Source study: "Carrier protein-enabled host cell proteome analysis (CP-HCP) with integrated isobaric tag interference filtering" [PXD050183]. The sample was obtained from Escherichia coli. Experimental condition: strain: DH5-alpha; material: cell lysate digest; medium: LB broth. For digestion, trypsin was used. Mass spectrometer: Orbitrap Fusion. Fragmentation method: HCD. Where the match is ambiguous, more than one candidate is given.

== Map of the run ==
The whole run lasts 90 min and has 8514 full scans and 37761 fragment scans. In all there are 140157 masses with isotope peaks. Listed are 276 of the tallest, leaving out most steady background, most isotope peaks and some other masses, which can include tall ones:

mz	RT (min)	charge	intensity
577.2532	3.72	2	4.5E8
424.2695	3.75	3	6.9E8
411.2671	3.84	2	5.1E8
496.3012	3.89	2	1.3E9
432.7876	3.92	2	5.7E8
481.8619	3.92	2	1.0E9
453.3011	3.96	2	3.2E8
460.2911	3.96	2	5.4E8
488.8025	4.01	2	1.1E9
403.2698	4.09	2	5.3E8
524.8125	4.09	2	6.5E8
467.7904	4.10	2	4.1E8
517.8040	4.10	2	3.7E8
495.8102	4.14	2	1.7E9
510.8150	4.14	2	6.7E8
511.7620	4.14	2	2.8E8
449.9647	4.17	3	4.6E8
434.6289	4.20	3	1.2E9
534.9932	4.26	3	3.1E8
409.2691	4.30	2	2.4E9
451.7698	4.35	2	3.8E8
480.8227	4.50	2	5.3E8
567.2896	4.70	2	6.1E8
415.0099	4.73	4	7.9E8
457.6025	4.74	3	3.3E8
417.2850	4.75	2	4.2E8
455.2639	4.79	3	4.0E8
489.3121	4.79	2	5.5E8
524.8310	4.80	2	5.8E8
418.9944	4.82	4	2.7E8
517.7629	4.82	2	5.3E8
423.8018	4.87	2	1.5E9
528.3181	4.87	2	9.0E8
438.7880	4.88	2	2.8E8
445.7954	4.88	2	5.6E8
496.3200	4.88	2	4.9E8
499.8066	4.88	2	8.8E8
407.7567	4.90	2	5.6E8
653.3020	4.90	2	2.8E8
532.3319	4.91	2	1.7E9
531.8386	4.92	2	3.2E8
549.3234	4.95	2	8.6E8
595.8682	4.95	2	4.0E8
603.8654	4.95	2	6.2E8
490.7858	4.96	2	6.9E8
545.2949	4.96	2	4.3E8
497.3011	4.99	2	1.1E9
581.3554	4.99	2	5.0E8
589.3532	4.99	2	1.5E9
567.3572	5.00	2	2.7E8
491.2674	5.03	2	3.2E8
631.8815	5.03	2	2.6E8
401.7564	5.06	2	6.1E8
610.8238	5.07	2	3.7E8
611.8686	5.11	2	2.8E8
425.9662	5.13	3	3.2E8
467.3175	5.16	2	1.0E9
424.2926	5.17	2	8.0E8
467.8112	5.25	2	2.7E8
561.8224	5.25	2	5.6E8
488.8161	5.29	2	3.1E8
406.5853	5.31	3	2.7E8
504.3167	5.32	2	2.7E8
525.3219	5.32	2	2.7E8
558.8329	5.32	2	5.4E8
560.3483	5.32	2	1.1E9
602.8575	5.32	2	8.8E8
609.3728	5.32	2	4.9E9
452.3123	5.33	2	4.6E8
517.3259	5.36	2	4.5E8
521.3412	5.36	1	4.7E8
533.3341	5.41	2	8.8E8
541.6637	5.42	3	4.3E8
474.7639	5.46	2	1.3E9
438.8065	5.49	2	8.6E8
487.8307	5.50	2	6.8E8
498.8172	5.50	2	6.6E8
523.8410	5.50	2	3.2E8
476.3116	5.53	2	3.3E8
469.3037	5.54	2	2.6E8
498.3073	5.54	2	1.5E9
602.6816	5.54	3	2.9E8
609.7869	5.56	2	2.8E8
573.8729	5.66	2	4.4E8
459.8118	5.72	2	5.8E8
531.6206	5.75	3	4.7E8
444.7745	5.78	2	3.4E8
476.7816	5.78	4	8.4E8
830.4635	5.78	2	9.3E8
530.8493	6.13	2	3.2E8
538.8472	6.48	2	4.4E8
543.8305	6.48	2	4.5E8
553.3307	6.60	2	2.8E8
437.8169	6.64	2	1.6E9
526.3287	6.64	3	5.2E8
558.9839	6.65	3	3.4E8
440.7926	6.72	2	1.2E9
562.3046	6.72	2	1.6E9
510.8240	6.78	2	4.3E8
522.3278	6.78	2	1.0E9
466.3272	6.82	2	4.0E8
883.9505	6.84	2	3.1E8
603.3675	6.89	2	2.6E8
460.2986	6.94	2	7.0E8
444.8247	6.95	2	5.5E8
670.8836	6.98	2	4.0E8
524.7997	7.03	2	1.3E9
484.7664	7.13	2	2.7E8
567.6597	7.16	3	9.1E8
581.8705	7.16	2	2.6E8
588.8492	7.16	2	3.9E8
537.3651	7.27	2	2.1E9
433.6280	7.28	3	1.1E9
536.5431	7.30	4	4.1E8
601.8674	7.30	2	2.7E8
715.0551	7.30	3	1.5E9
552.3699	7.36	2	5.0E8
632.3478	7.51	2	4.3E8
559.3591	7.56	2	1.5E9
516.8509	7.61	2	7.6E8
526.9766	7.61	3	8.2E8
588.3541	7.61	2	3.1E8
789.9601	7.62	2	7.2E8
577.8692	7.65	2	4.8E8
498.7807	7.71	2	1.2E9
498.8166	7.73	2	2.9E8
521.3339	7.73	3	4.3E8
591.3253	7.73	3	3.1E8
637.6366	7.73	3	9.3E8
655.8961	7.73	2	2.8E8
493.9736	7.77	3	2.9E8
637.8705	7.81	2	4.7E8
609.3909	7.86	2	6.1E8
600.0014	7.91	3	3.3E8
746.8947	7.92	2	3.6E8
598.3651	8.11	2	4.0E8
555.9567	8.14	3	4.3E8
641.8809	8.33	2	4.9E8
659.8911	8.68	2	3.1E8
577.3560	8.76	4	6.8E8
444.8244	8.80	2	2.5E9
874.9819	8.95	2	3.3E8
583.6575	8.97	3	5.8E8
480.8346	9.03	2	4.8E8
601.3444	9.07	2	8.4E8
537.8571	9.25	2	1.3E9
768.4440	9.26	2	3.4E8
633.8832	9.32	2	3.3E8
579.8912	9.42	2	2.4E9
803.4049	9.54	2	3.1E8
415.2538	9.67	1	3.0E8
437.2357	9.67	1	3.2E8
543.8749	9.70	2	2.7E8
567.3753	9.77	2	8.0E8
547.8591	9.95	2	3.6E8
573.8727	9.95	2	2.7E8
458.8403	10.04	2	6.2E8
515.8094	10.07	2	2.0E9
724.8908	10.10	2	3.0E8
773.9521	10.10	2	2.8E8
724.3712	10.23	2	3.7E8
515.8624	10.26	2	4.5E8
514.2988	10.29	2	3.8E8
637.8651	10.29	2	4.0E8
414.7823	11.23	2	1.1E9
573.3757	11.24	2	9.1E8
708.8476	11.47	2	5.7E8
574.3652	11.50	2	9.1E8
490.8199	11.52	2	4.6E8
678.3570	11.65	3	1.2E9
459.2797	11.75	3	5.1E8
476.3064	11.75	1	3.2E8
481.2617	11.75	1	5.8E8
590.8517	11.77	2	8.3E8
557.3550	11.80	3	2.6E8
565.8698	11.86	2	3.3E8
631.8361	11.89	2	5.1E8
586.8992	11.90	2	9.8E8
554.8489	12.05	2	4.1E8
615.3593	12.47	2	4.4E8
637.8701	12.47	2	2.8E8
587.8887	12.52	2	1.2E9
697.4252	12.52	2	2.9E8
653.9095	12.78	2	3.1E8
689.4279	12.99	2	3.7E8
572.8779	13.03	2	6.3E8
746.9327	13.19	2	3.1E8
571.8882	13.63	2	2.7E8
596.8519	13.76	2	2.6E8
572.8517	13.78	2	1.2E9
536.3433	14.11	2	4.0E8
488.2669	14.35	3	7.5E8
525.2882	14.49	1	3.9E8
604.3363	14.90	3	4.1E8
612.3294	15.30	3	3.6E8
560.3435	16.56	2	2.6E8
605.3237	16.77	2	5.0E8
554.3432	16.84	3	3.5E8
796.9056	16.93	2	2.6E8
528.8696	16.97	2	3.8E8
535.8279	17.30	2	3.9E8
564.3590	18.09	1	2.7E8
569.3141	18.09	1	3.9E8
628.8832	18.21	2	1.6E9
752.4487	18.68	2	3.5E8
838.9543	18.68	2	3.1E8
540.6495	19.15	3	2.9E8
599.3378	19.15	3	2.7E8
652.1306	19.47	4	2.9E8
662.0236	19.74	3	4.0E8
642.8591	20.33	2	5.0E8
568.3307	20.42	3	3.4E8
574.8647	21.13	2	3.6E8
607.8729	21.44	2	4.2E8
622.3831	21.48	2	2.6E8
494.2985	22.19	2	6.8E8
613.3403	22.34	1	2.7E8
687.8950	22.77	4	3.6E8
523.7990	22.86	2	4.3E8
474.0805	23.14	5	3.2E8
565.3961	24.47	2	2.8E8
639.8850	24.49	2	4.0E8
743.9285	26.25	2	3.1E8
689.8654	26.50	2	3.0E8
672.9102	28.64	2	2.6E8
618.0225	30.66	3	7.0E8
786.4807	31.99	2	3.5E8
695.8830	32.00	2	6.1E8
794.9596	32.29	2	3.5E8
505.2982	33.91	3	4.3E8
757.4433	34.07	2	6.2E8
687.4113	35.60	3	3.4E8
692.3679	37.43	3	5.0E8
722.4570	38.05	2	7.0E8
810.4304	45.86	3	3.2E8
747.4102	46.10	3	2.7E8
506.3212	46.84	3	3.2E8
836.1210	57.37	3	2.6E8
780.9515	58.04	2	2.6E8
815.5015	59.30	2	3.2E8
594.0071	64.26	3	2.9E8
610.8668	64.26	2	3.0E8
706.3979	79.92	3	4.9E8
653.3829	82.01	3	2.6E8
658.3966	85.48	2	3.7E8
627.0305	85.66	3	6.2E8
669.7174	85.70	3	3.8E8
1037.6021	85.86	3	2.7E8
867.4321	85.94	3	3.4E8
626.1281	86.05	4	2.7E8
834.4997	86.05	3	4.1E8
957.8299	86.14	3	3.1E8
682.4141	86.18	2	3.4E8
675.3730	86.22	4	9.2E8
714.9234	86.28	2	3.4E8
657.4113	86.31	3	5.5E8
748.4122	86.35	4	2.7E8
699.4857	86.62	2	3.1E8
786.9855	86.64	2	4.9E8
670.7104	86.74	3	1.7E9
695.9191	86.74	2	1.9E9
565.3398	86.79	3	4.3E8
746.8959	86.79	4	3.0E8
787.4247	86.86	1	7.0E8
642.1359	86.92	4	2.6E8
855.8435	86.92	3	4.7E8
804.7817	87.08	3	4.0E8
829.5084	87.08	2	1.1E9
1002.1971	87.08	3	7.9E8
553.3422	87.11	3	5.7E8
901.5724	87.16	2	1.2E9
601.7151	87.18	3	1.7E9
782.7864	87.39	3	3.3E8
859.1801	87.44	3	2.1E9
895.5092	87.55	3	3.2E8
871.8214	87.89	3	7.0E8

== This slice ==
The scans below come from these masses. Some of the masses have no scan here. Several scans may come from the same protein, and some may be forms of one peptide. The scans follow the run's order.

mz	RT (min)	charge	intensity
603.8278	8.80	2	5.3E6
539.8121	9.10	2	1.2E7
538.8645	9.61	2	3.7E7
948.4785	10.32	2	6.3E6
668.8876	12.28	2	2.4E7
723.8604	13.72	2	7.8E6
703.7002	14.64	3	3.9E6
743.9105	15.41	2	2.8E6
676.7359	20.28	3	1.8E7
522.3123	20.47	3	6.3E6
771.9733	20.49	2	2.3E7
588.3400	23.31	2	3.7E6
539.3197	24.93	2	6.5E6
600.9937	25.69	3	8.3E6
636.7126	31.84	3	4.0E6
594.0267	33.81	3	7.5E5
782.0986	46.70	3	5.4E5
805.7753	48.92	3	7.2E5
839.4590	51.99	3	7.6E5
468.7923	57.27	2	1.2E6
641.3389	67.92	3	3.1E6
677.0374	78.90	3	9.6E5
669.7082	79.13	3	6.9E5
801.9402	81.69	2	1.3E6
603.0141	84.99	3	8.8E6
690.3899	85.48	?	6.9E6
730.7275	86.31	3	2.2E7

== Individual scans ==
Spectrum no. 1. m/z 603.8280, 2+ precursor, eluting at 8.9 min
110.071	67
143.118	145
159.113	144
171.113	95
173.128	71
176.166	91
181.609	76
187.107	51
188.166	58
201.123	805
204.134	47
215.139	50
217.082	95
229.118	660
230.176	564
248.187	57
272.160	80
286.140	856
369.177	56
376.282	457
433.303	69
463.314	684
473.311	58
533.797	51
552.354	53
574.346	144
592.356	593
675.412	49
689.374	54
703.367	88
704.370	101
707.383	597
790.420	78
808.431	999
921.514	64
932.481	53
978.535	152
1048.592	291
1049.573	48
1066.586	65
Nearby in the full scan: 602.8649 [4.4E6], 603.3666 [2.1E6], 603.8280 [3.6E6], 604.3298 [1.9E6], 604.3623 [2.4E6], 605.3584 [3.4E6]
Match: DLGLTDESK(+229.16) (confidence 99%)
Source protein: Aspartate--tRNA ligase (aspS, Q8XCI7)
Assignments: 808.431 y5+ | 286.140 b3+ | 201.123 a2+ | 463.314 y2+ | 229.118 b2+ | 707.383 y4+ | 592.356 y3+ | 376.282 y1+ | 978.535 y7+ | 143.118 internal-LG-CO | 574.346 y3-H2O+ | 217.082 internal-TD | 171.113 internal-LG | 272.160 internal-GLT | 790.420 y5-H2O+ | 921.514 y6+ | 689.374 y4-H2O+ | 215.139 internal-LT

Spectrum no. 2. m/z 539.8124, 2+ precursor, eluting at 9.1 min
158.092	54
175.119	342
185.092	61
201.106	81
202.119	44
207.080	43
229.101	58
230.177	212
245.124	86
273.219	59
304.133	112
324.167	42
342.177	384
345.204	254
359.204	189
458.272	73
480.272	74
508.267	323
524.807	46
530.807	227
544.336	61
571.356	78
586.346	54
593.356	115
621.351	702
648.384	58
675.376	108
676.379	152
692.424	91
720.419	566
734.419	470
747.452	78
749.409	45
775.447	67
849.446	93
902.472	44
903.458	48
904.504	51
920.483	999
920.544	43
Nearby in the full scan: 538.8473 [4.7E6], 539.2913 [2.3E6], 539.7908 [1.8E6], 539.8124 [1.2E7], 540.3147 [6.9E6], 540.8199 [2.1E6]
Match: (+229.16)-DYLVPSR (confidence 98%)
Source protein: Aspartate--tRNA ligase (aspS, Q8XCI7)
Assignments: 621.351 b3+ | 720.419 b4+ | 734.419 y6+ | 342.177 y3-NH3+ | 175.119 y1+ | 508.267 b2+ | 345.204 b1+ | 530.807 precursor-H2O++ | 359.204 y3+ | 593.356 a3+ | 692.424 a4+ | 245.124 y2-NH3+ | 571.356 y5+ | 480.272 a2+ | 458.272 y4+ | 185.092 internal-PS | 158.092 y1-NH3+ | 904.504 b6+

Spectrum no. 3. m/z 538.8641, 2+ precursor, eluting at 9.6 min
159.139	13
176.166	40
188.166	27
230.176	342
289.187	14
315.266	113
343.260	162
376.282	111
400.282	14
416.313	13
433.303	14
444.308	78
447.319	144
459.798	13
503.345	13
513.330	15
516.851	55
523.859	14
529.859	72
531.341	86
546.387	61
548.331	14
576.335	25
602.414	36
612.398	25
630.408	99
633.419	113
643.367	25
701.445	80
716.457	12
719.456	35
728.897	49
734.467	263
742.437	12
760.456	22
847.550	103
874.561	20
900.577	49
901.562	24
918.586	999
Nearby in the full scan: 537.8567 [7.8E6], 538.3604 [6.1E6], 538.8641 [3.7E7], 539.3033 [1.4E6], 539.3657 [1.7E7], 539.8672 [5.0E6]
Match: none found

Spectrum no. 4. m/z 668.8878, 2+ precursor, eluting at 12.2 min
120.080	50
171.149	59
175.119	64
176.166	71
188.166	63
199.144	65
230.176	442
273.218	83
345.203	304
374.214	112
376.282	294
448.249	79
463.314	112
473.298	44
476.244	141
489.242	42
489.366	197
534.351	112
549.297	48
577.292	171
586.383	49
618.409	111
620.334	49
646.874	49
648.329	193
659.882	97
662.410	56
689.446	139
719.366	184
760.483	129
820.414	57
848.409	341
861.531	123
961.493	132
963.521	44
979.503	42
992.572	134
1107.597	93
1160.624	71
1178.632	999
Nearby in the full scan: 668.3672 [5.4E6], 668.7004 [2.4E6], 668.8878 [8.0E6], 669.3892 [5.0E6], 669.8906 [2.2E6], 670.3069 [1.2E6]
Match: (+229.16)-DMTAAELK(+229.16) (confidence 99%)
Source protein: Aspartate--tRNA ligase (aspS, Q8XCI7)
Assignments: 848.409 b6+ | 345.203 b1+ | 376.282 y1+ | 489.366 y2+ | 648.329 b4+ | 719.366 b5+ | 577.292 b3+ | 476.244 b2+ | 689.446 y4+ | 992.572 y7+ | 961.493 b7+ | 760.483 y5+ | 861.531 y6+ | 618.409 y3+ | 659.882 precursor-H2O++ | 448.249 a2+ | 820.414 a6+ | 620.334 a4+ | 549.297 a3+

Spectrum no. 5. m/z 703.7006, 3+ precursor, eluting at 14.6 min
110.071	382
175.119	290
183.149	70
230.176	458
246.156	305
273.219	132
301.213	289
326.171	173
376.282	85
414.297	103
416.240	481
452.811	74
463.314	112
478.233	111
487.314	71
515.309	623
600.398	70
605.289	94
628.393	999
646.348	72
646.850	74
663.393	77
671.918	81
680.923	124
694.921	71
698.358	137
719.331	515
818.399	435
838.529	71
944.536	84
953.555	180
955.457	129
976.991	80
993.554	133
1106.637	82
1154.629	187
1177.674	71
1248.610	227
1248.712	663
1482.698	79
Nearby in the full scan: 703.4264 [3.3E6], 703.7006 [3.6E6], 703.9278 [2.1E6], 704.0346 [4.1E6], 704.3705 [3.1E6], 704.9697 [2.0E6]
Match: (+229.16)-ADVLPLDSNHVNTEEAR (confidence 99%)
Source protein: Aspartate--tRNA ligase (aspS, Q8XCI7)
Assignments: 628.393 b4+ | 515.309 b3+ | 719.331 y6+ | 416.240 b2+ | 818.399 y7+ | 110.071 Imm-H | 246.156 y2+ | 175.119 y1+ | 1154.629 b9+ | 953.555 b7+ | 326.171 internal-PLD | 955.457 y8+ | 478.233 y8++ | 605.289 y5+ | 646.850 b10++ isotope | 646.348 b10++ | 487.314 a3+ | 838.529 b6+

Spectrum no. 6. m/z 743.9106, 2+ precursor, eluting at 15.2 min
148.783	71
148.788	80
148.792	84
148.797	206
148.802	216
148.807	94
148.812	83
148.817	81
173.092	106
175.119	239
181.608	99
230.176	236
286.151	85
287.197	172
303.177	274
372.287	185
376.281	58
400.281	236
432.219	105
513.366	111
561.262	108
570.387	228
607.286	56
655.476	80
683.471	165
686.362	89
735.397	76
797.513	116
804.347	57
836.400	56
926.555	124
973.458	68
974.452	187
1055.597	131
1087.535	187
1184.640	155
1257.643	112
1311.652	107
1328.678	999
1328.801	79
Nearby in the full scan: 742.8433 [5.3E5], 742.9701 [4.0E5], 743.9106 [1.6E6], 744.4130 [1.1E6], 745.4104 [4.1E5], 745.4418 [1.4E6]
Match: (+229.16)-GILGINEEEQR (confidence 99%)
Source protein: Aspartate--tRNA ligase (aspS, Q8XCI7)
Assignments: 303.177 y2+ | 175.119 y1+ | 400.281 b2+ | 570.387 b4+ | 974.452 y8+ | 1087.535 y9+ | 372.287 a2+ | 683.471 b5+ | 1184.640 b9+ | 1055.597 b8+ | 926.555 b7+ | 797.513 b6+ | 513.366 b3+ | 561.262 y4+ | 432.219 y3+ | 286.151 y2-NH3+ | 655.476 a5+ | 735.397 precursor-NH3++ | 804.347 y6+

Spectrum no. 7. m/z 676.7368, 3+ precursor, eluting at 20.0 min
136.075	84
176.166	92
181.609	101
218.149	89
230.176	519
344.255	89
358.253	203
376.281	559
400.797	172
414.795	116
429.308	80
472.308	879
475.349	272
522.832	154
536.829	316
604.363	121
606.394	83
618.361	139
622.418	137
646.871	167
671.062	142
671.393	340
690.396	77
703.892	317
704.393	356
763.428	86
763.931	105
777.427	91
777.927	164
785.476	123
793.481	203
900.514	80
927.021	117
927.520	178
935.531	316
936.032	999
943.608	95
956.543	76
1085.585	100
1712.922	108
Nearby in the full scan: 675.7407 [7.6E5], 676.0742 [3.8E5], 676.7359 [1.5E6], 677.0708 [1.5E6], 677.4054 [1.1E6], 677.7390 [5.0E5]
Match: (+229.16)-K(+229.16)QIDEYGNFVK(+229.16) (confidence 99%)
Source protein: Aspartate--tRNA ligase (aspS, Q8XCI7)
Assignments: 472.308 b4++ | 376.281 y1+ | 704.393 b8++ isotope | 671.393 precursor-NH3+++ isotope | 703.892 b8++ | 536.829 b5++ | 475.349 y2+ | 793.481 y5+ | 358.253 b2++ | 646.871 b7++ | 777.927 b9++ isotope | 671.062 precursor-NH3+++ | 618.361 b6++ | 622.418 y3+ | 414.795 b3++ | 1085.585 y7+ | 943.608 b4+ | 777.427 b9++ | 136.075 Imm-Y | 956.543 y6+

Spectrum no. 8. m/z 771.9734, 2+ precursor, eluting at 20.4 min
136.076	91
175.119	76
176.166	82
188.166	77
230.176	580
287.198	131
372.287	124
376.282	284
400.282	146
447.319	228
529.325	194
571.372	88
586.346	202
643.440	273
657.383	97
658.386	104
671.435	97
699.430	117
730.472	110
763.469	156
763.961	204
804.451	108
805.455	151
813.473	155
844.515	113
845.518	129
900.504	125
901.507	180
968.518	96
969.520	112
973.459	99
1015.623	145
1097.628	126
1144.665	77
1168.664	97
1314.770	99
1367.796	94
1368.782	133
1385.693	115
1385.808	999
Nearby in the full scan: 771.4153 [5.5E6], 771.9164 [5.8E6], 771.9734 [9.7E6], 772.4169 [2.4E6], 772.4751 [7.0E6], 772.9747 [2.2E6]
Match: (+229.16)-GLEGINSPVAK(+229.16) (confidence 99%)
Source protein: Aspartate--tRNA ligase (aspS, Q8XCI7)
Assignments: 376.282 y1+ | 643.440 y4+ | 447.319 y2+ | 586.346 b4+ | 529.325 b3+ | 763.469 precursor-NH3++ | 813.473 b6+ | 400.282 b2+ | 287.198 b1+ | 900.504 b7+ | 372.287 a2+ | 699.430 b5+ | 844.515 y6+ | 730.472 y5+ | 671.435 a5+

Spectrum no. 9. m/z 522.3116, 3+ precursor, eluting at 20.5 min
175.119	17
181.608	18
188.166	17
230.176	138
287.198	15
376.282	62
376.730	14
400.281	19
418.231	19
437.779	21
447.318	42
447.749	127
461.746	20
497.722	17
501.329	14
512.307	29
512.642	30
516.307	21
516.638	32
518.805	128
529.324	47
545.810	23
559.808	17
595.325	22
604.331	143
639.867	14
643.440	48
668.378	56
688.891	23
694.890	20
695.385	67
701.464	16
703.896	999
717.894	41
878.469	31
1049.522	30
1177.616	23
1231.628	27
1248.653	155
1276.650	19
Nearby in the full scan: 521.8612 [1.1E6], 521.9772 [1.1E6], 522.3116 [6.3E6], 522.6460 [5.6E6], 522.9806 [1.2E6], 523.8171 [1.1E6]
Match: no peptide assigned

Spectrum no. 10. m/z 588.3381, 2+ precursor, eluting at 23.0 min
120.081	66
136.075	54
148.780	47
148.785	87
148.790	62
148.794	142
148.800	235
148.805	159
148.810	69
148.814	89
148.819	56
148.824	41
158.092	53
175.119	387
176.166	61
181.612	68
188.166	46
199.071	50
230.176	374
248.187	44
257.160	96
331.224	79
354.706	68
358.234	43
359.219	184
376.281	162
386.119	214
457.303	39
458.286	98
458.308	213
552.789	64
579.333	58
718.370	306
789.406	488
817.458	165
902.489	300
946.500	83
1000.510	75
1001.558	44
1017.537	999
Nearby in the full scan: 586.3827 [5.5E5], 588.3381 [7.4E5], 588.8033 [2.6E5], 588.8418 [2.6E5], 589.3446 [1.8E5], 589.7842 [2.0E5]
Match: (+229.16)-EVMEALVR (confidence 98%)
Source protein: Aspartate--tRNA ligase (aspS, Q8XCI7)
Assignments: 789.406 b5+ | 175.119 y1+ | 718.370 b4+ | 902.489 b6+ | 458.308 y4+ | 359.219 b1+ | 817.458 y7+ | 458.286 b2+ | 257.160 y2-NH3+ | 331.224 a1+ | 579.333 precursor-H2O++ | 158.092 y1-NH3+ | 1001.558 b7+

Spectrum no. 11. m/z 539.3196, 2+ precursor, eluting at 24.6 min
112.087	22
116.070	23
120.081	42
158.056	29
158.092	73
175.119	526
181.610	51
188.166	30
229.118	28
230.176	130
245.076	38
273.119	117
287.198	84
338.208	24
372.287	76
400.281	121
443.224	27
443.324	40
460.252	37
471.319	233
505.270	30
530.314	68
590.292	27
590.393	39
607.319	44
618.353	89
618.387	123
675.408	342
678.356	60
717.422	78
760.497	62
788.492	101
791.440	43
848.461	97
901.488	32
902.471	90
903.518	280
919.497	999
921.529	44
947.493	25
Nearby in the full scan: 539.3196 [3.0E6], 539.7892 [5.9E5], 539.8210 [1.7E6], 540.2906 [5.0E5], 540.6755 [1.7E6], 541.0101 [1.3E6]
Match: (+229.16)-GLAFGLDR (confidence 99%)
Source protein: Aspartate--tRNA ligase (aspS, Q8XCI7)
Assignments: 175.119 y1+ | 675.408 b5+ | 903.518 b7+ | 471.319 b3+ | 618.387 b4+ | 400.281 b2+ | 273.119 y2-NH3+ | 788.492 b6+ | 372.287 a2+ | 158.092 y1-NH3+ | 530.314 precursor-H2O++ | 760.497 a6+ | 678.356 y6+ | 607.319 y5+ | 791.440 y7+ | 120.081 Imm-F | 443.324 a3+ | 590.393 a4+ | 460.252 y4+ | 229.118 internal-LD | 443.224 y4-NH3+ | 590.292 y5-NH3+ | 112.087 Imm-R-NH3

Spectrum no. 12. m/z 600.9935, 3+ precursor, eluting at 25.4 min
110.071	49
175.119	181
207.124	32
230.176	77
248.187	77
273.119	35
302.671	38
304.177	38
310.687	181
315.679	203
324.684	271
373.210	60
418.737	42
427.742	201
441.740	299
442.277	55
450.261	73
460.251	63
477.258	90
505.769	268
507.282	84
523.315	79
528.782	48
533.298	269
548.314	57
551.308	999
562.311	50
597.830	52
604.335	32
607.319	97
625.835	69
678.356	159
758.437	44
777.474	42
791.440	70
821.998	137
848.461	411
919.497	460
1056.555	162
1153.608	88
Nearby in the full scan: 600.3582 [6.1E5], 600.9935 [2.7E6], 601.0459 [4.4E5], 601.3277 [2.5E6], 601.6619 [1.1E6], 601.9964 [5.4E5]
Against scan 11, this peptide measures about 723.33 Da heavier. The peaks in common include that scan's y1+, y4+, y5+, y6+ and y7+.
Match: (+229.16)-YGTPPHAGLAFGLDR (confidence 99%)
Source protein: Aspartate--tRNA ligase (aspS, Q8XCI7)
Assignments: 919.497 y9+ | 848.461 y8+ | 441.740 b6++ | 505.769 b8++ | 175.119 y1+ | 1056.555 y10+ | 678.356 y6+ | 607.319 y5+ | 477.258 b7++ | 1153.608 y11+ | 791.440 y7+ | 625.835 y12++ | 460.251 y4+ | 597.830 b10++ | 562.311 b9++ | 110.071 Imm-H | 528.782 y10++ | 273.119 y2-NH3+

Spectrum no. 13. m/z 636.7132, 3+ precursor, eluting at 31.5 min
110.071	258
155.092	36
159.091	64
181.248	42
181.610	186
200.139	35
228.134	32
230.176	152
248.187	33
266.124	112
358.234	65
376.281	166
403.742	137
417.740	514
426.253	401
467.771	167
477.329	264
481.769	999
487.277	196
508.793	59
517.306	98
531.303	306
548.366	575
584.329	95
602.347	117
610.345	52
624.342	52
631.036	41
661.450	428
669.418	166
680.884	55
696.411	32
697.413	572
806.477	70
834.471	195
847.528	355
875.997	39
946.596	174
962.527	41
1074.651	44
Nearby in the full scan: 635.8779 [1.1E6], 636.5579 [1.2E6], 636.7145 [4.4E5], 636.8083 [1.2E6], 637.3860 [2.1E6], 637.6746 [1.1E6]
Match: (+229.16)-QEPLHQVWLATK(+229.16) (confidence 99%)
Source protein: Iron-sulfur cluster assembly protein CyaY (cyaY, Q8XAP0)
Assignments: 481.769 b6++ | 548.366 y3+ | 697.413 b4+ | 417.740 b5++ | 661.450 y4+ | 847.528 y5+ | 531.303 b7++ | 477.329 y2+ | 110.071 Imm-H | 487.277 b2+ | 834.471 b5+ | 946.596 y6+ | 376.281 y1+ | 669.418 a4+ | 266.124 internal-HQ | 584.329 b3+ | 806.477 a5+ | 358.234 b1+ | 159.091 Imm-W | 680.884 b9++ | 624.342 b8++ | 1074.651 y7+ | 631.036 precursor-NH3+++ | 962.527 b6+ | 200.139 internal-QV-CO | 228.134 internal-QV

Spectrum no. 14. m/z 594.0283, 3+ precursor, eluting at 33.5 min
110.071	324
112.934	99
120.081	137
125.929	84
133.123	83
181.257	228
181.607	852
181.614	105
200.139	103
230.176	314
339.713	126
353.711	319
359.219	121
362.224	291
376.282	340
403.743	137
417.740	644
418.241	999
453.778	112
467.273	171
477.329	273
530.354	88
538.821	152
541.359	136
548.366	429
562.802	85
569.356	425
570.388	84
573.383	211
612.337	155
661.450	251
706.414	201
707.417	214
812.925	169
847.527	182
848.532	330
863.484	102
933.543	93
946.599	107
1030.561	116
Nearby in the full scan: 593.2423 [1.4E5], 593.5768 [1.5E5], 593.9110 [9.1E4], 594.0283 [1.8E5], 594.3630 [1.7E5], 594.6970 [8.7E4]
Relative to scan 13, this peptide measures about 128.05 Da lighter. Shared peaks include scan 13's y1+, y2+, y3+, y4+, y5+ and y6+. Shifted by that mass, divided by the ion's charge: that scan's b2+ to 359.219 (b1+ here), b4+ to 569.356 (b3+ here), b5+ to 706.414 (b4+ here), b5++ to 353.711 (b4++ here), b6++ to 417.740 (b5++ here).
Match: (+229.16)-EPLHQVWLATK(+229.16) (confidence 99%)
Source protein: Iron-sulfur cluster assembly protein CyaY (cyaY, Q8XAP0)
Assignments: 417.740 b5++ | 548.366 y3+ | 569.356 b3+ | 376.282 y1+ | 110.071 Imm-H | 353.711 b4++ | 477.329 y2+ | 661.450 y4+ | 706.414 b4+ | 847.527 y5+ | 467.273 b6++ | 541.359 a3+ | 359.219 b1+ | 946.599 y6+ | 933.543 b6+ | 530.354 y3-H2O+

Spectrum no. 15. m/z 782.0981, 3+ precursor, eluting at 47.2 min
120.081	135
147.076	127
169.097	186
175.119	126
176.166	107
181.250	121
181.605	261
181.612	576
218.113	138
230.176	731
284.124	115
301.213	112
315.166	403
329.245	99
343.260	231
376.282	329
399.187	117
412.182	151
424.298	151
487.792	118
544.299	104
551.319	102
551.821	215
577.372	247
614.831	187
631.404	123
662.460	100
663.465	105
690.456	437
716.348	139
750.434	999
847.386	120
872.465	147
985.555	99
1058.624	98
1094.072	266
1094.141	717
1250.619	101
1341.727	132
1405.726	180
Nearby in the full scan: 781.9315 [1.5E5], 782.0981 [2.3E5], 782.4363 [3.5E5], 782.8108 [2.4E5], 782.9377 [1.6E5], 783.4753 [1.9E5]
Match: (+229.16)-AQDGDMIFFGADNK(+229.16)K(+229.16) (confidence 80%)
Source protein: Aspartate--tRNA ligase (aspS, Q8XCI7), if the peptide is right
Assignments: 376.282 y1+ | 424.298 y3++ | 872.465 y11++ | 716.348 b5+ | 120.081 Imm-F | 847.386 b6+ | 301.213 b1+ | 544.299 b3+

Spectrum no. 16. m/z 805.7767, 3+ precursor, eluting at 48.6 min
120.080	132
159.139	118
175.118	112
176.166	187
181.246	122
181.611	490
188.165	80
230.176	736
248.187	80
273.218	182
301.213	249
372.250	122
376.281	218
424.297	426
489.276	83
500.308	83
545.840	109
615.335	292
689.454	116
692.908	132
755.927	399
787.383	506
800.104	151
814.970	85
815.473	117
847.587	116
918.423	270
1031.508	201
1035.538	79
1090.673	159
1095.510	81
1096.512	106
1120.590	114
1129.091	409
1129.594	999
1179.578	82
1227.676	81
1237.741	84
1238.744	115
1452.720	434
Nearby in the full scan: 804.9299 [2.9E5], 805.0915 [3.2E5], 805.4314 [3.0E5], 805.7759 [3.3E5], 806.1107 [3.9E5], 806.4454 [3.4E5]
Match: (+229.16)-AAQDGDMIFFGADNK(+229.16)K(+229.16) (confidence 99%)
Source protein: Aspartate--tRNA ligase (aspS, Q8XCI7)
Assignments: 787.383 b6+ | 424.297 y3++ | 615.335 b4+ | 918.423 b7+ | 301.213 b1+ | 376.281 y1+ | 1031.508 b8+ | 273.218 a1+ | 1090.673 y6+ | 800.104 precursor-NH3+++ | 120.080 Imm-F | 692.908 y8++ | 372.250 b2+ | 815.473 y10++ isotope | 847.587 y3+ | 1238.744 y7+ isotope | 545.840 y6++ | 814.970 y10++ | 1237.741 y7+ | 500.308 b3+

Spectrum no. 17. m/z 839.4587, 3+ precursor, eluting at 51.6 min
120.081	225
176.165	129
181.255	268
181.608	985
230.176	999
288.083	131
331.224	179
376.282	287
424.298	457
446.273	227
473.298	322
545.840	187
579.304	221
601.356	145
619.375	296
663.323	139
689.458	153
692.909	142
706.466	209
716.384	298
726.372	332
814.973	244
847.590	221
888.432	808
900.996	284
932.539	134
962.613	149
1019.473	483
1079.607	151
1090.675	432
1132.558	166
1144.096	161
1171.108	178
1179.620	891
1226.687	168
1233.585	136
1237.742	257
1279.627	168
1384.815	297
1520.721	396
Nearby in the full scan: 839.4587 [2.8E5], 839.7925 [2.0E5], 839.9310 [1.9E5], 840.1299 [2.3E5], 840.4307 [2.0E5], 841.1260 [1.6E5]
Against scan 16, this peptide measures about 101.05 Da heavier. The peaks in common include scan 16's y1+, y3+, y3++, y6+, y6++, y7+, y8++ and y10++. Shifted by that mass: that scan's b2+ to 473.298 (b3+ here), b3+ to 601.356 (b4+ here), b4+ to 716.384 (b5+ here), b6+ to 888.432 (b7+ here), b7+ to 1019.473 (b8+ here).
Match: (+229.16)-TAAQDGDMIFFGADNK(+229.16)K(+229.16) (confidence 99%)
Source protein: Aspartate--tRNA ligase (aspS, Q8XCI7)
Assignments: 888.432 b7+ | 1019.473 b8+ | 424.298 y3++ | 1090.675 y6+ | 473.298 b3+ | 716.384 b5+ | 1384.815 y8+ | 619.375 y7++ | 376.282 y1+ | 900.996 y12++ | 1237.742 y7+ | 814.973 y10++ | 120.081 Imm-F | 847.590 y3+ | 545.840 y6++ | 331.224 b1+ | 1279.627 b10+ | 1132.558 b9+ | 962.613 y4+ | 601.356 b4+ | 692.909 y8++ | 288.083 internal-DGD

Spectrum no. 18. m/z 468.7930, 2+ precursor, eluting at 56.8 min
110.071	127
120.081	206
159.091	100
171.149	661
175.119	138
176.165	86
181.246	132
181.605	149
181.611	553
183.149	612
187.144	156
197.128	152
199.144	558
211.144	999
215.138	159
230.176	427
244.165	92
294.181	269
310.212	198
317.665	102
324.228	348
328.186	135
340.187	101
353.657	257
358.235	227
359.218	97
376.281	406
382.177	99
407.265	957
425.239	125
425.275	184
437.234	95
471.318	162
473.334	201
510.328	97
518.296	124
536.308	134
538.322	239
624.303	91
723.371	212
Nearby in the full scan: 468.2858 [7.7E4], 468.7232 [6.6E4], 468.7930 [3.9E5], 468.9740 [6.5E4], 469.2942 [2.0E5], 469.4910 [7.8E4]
Match: unknown

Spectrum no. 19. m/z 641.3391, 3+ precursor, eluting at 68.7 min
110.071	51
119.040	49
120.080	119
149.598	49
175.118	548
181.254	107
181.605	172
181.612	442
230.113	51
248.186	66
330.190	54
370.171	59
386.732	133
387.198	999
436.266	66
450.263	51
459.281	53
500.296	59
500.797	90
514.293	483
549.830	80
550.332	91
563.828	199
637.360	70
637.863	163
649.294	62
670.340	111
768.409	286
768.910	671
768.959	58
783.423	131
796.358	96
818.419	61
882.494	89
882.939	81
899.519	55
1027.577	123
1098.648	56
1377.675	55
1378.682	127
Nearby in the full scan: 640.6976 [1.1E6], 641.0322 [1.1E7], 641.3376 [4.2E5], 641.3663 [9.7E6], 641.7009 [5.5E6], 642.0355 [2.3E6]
Match: (+229.16)-DREGIVQVFFDPDR (confidence 90%)
Source protein: Aspartate--tRNA ligase (aspS, Q8XCI7)
Assignments: 387.198 y3+ | 175.118 y1+ | 514.293 b7++ | 768.409 b11++ | 563.828 b8++ | 783.423 b5-NH3+ | 1027.577 b7+ | 120.080 Imm-F | 670.340 b4-NH3+ | 796.358 y6+ | 882.494 b6-NH3+ | 637.360 b9++ | 649.294 y5+ | 370.171 y3-NH3+ | 899.519 b6+ | 450.263 b6++

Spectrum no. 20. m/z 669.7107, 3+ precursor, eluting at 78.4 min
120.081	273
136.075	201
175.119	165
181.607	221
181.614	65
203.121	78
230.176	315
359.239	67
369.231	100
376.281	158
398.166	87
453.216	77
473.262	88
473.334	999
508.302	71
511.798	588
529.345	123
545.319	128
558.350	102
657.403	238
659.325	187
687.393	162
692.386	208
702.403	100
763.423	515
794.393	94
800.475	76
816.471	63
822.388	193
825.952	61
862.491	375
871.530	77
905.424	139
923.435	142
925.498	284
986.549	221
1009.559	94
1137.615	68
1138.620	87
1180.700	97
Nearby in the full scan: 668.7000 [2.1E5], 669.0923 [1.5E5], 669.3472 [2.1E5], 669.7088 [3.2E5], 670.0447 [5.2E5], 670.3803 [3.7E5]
Match: (+229.16)-SVEFAVFAGPANDPK(+229.16) (confidence 99%)
Source protein: Aspartate--tRNA ligase (aspS, Q8XCI7)
Assignments: 473.334 y2+ | 763.423 b5+ | 862.491 b6+ | 120.081 Imm-F | 692.386 b4+ | 376.281 y1+ | 545.319 b3+ | 702.403 y4+ | 1009.559 b7+ | 1138.620 b9+ isotope | 398.166 internal-PAND | 1137.615 b9+

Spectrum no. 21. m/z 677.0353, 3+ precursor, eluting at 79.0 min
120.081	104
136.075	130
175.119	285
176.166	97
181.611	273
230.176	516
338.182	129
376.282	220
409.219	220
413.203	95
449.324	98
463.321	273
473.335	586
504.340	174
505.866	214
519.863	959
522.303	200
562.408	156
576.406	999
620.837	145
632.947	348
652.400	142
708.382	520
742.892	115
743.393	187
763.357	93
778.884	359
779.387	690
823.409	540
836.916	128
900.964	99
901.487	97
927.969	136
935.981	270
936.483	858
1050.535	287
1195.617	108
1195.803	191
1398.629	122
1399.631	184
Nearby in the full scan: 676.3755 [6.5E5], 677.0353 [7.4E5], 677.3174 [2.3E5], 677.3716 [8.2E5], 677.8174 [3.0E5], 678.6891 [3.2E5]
Match: (+229.16)-SVEFAVFAGPANDPK(+229.16) with a sodium ion in place of a proton (+21.982 Da) (unlocalised) (confidence 25%) / (+229.16)-QDERRLVSPQGEETR (confidence 10%)
More than one sequence is compatible with the scan.
Source protein: Aspartate--tRNA ligase (aspS, Q8XCI7), if the peptide is right
Assignments (first sequence): 473.335 y2+ | 376.282 y1+ | 743.393 y12++ isotope | 742.892 y12++ | 120.081 Imm-F

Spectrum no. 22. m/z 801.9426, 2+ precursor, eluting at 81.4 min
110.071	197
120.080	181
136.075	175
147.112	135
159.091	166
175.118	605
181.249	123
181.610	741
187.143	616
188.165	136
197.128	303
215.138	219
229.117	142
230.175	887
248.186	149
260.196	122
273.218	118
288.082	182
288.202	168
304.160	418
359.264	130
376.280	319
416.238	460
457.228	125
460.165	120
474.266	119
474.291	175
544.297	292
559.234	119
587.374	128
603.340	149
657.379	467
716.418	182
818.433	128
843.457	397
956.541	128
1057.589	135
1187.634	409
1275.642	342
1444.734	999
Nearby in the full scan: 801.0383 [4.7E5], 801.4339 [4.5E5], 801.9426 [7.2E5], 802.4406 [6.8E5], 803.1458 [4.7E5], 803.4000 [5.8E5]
Match: (+229.16)-ADQLWLTIEER (confidence 99%)
Source protein: Iron-sulfur cluster assembly protein CyaY (cyaY, Q8XAP0)
Assignments: 175.118 y1+ | 657.379 b4+ | 416.238 b2+ | 304.160 y2+ | 1187.634 y9+ | 843.457 b5+ | 544.297 b3+ | 159.091 Imm-W | 1057.589 b7+ | 956.541 b6+ | 273.218 a1+

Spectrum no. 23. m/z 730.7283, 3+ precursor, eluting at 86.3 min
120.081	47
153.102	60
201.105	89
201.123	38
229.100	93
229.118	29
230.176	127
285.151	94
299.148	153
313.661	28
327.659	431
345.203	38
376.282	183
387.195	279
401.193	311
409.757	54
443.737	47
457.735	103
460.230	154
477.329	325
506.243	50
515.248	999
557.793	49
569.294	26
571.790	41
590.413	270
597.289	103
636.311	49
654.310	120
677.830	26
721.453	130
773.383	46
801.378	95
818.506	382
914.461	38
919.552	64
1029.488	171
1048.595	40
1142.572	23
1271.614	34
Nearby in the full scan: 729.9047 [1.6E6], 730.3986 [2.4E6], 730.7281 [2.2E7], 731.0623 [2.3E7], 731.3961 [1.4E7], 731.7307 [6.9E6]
Match: (+229.16)-DDHGFLDIETPMLTK(+229.16) (confidence 99%)
Source protein: Aspartate--tRNA ligase (aspS, Q8XCI7)
Assignments: 515.248 b7++ | 327.659 b4++ | 818.506 y5+ | 477.329 y2+ | 401.193 b5++ | 590.413 y3+ | 376.282 y1+ | 1029.488 b7+ | 460.230 b2+ | 299.148 b3++ | 721.453 y4+ | 654.310 b4+ | 457.735 b6++ | 597.289 b3+ | 801.378 b5+ | 229.100 internal-PM | 201.105 internal-PM-CO | 919.552 y6+ | 409.757 y5++ | 506.243 b7-H2O++ | 636.311 b9++ | 120.081 Imm-F | 773.383 a5+ | 571.790 b8++ | 1048.595 y7+ | 201.123 internal-LD-CO | 914.461 b6+ | 345.203 b1+ | 1271.614 b9+ | 229.118 internal-LD | 677.830 b10-H2O++ | 569.294 a3+ | 1142.572 b8+

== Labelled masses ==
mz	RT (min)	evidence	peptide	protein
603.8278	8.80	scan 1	DLGLTDESK(+229.16)	aspS
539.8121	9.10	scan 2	(+229.16)-DYLVPSR	aspS
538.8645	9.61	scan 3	not assigned	-
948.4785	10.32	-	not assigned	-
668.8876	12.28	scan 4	(+229.16)-DMTAAELK(+229.16)	aspS
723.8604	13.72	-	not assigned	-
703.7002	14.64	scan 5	(+229.16)-ADVLPLDSNHVNTEEAR	aspS
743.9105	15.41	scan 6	(+229.16)-GILGINEEEQR	aspS
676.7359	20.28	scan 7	(+229.16)-K(+229.16)QIDEYGNFVK(+229.16)	aspS
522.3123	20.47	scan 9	not assigned	-
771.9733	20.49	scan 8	(+229.16)-GLEGINSPVAK(+229.16)	aspS
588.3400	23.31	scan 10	(+229.16)-EVMEALVR	aspS
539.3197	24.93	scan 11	(+229.16)-GLAFGLDR	aspS
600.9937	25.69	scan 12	(+229.16)-YGTPPHAGLAFGLDR	aspS
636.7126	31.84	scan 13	(+229.16)-QEPLHQVWLATK(+229.16)	cyaY
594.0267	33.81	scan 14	(+229.16)-EPLHQVWLATK(+229.16)	cyaY
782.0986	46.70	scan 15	(+229.16)-AQDGDMIFFGADNK(+229.16)K(+229.16) (uncertain)	aspS, if the peptide is right
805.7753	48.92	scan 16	(+229.16)-AAQDGDMIFFGADNK(+229.16)K(+229.16)	aspS
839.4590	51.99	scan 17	(+229.16)-TAAQDGDMIFFGADNK(+229.16)K(+229.16)	aspS
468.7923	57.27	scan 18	not assigned	-
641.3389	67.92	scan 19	(+229.16)-DREGIVQVFFDPDR	aspS
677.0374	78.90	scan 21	(+229.16)-SVEFAVFAGPANDPK(+229.16), carrying a sodium ion in place of a proton (+21.982 Da) at an undetermined site (only a guess)	aspS, if the peptide is right
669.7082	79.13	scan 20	(+229.16)-SVEFAVFAGPANDPK(+229.16)	aspS
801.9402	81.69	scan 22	(+229.16)-ADQLWLTIEER	cyaY
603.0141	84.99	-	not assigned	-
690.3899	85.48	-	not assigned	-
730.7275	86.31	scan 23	(+229.16)-DDHGFLDIETPMLTK(+229.16)	aspS

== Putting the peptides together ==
- Scans 1, 2, 4, 5, 6, 7, 8, 10, 11, 12, 16, 17, 19, 20 and 23: 15 peptides of Aspartate--tRNA ligase (aspS, Q8XCI7). These scans cover residues 40-53, 105-121, 153-167, 175-181, 246-253, 301-315, 332-342, 360-370, 384-400, 416-424, 456-463, 501-511 and 523-537 of its 590 residues. Scans 15 and 21 may belong here too.
- Scans 13, 14 and 22: 3 peptides of Iron-sulfur cluster assembly protein CyaY (cyaY, Q8XAP0). These scans cover residues 10-20 and 54-65 of its 106 residues.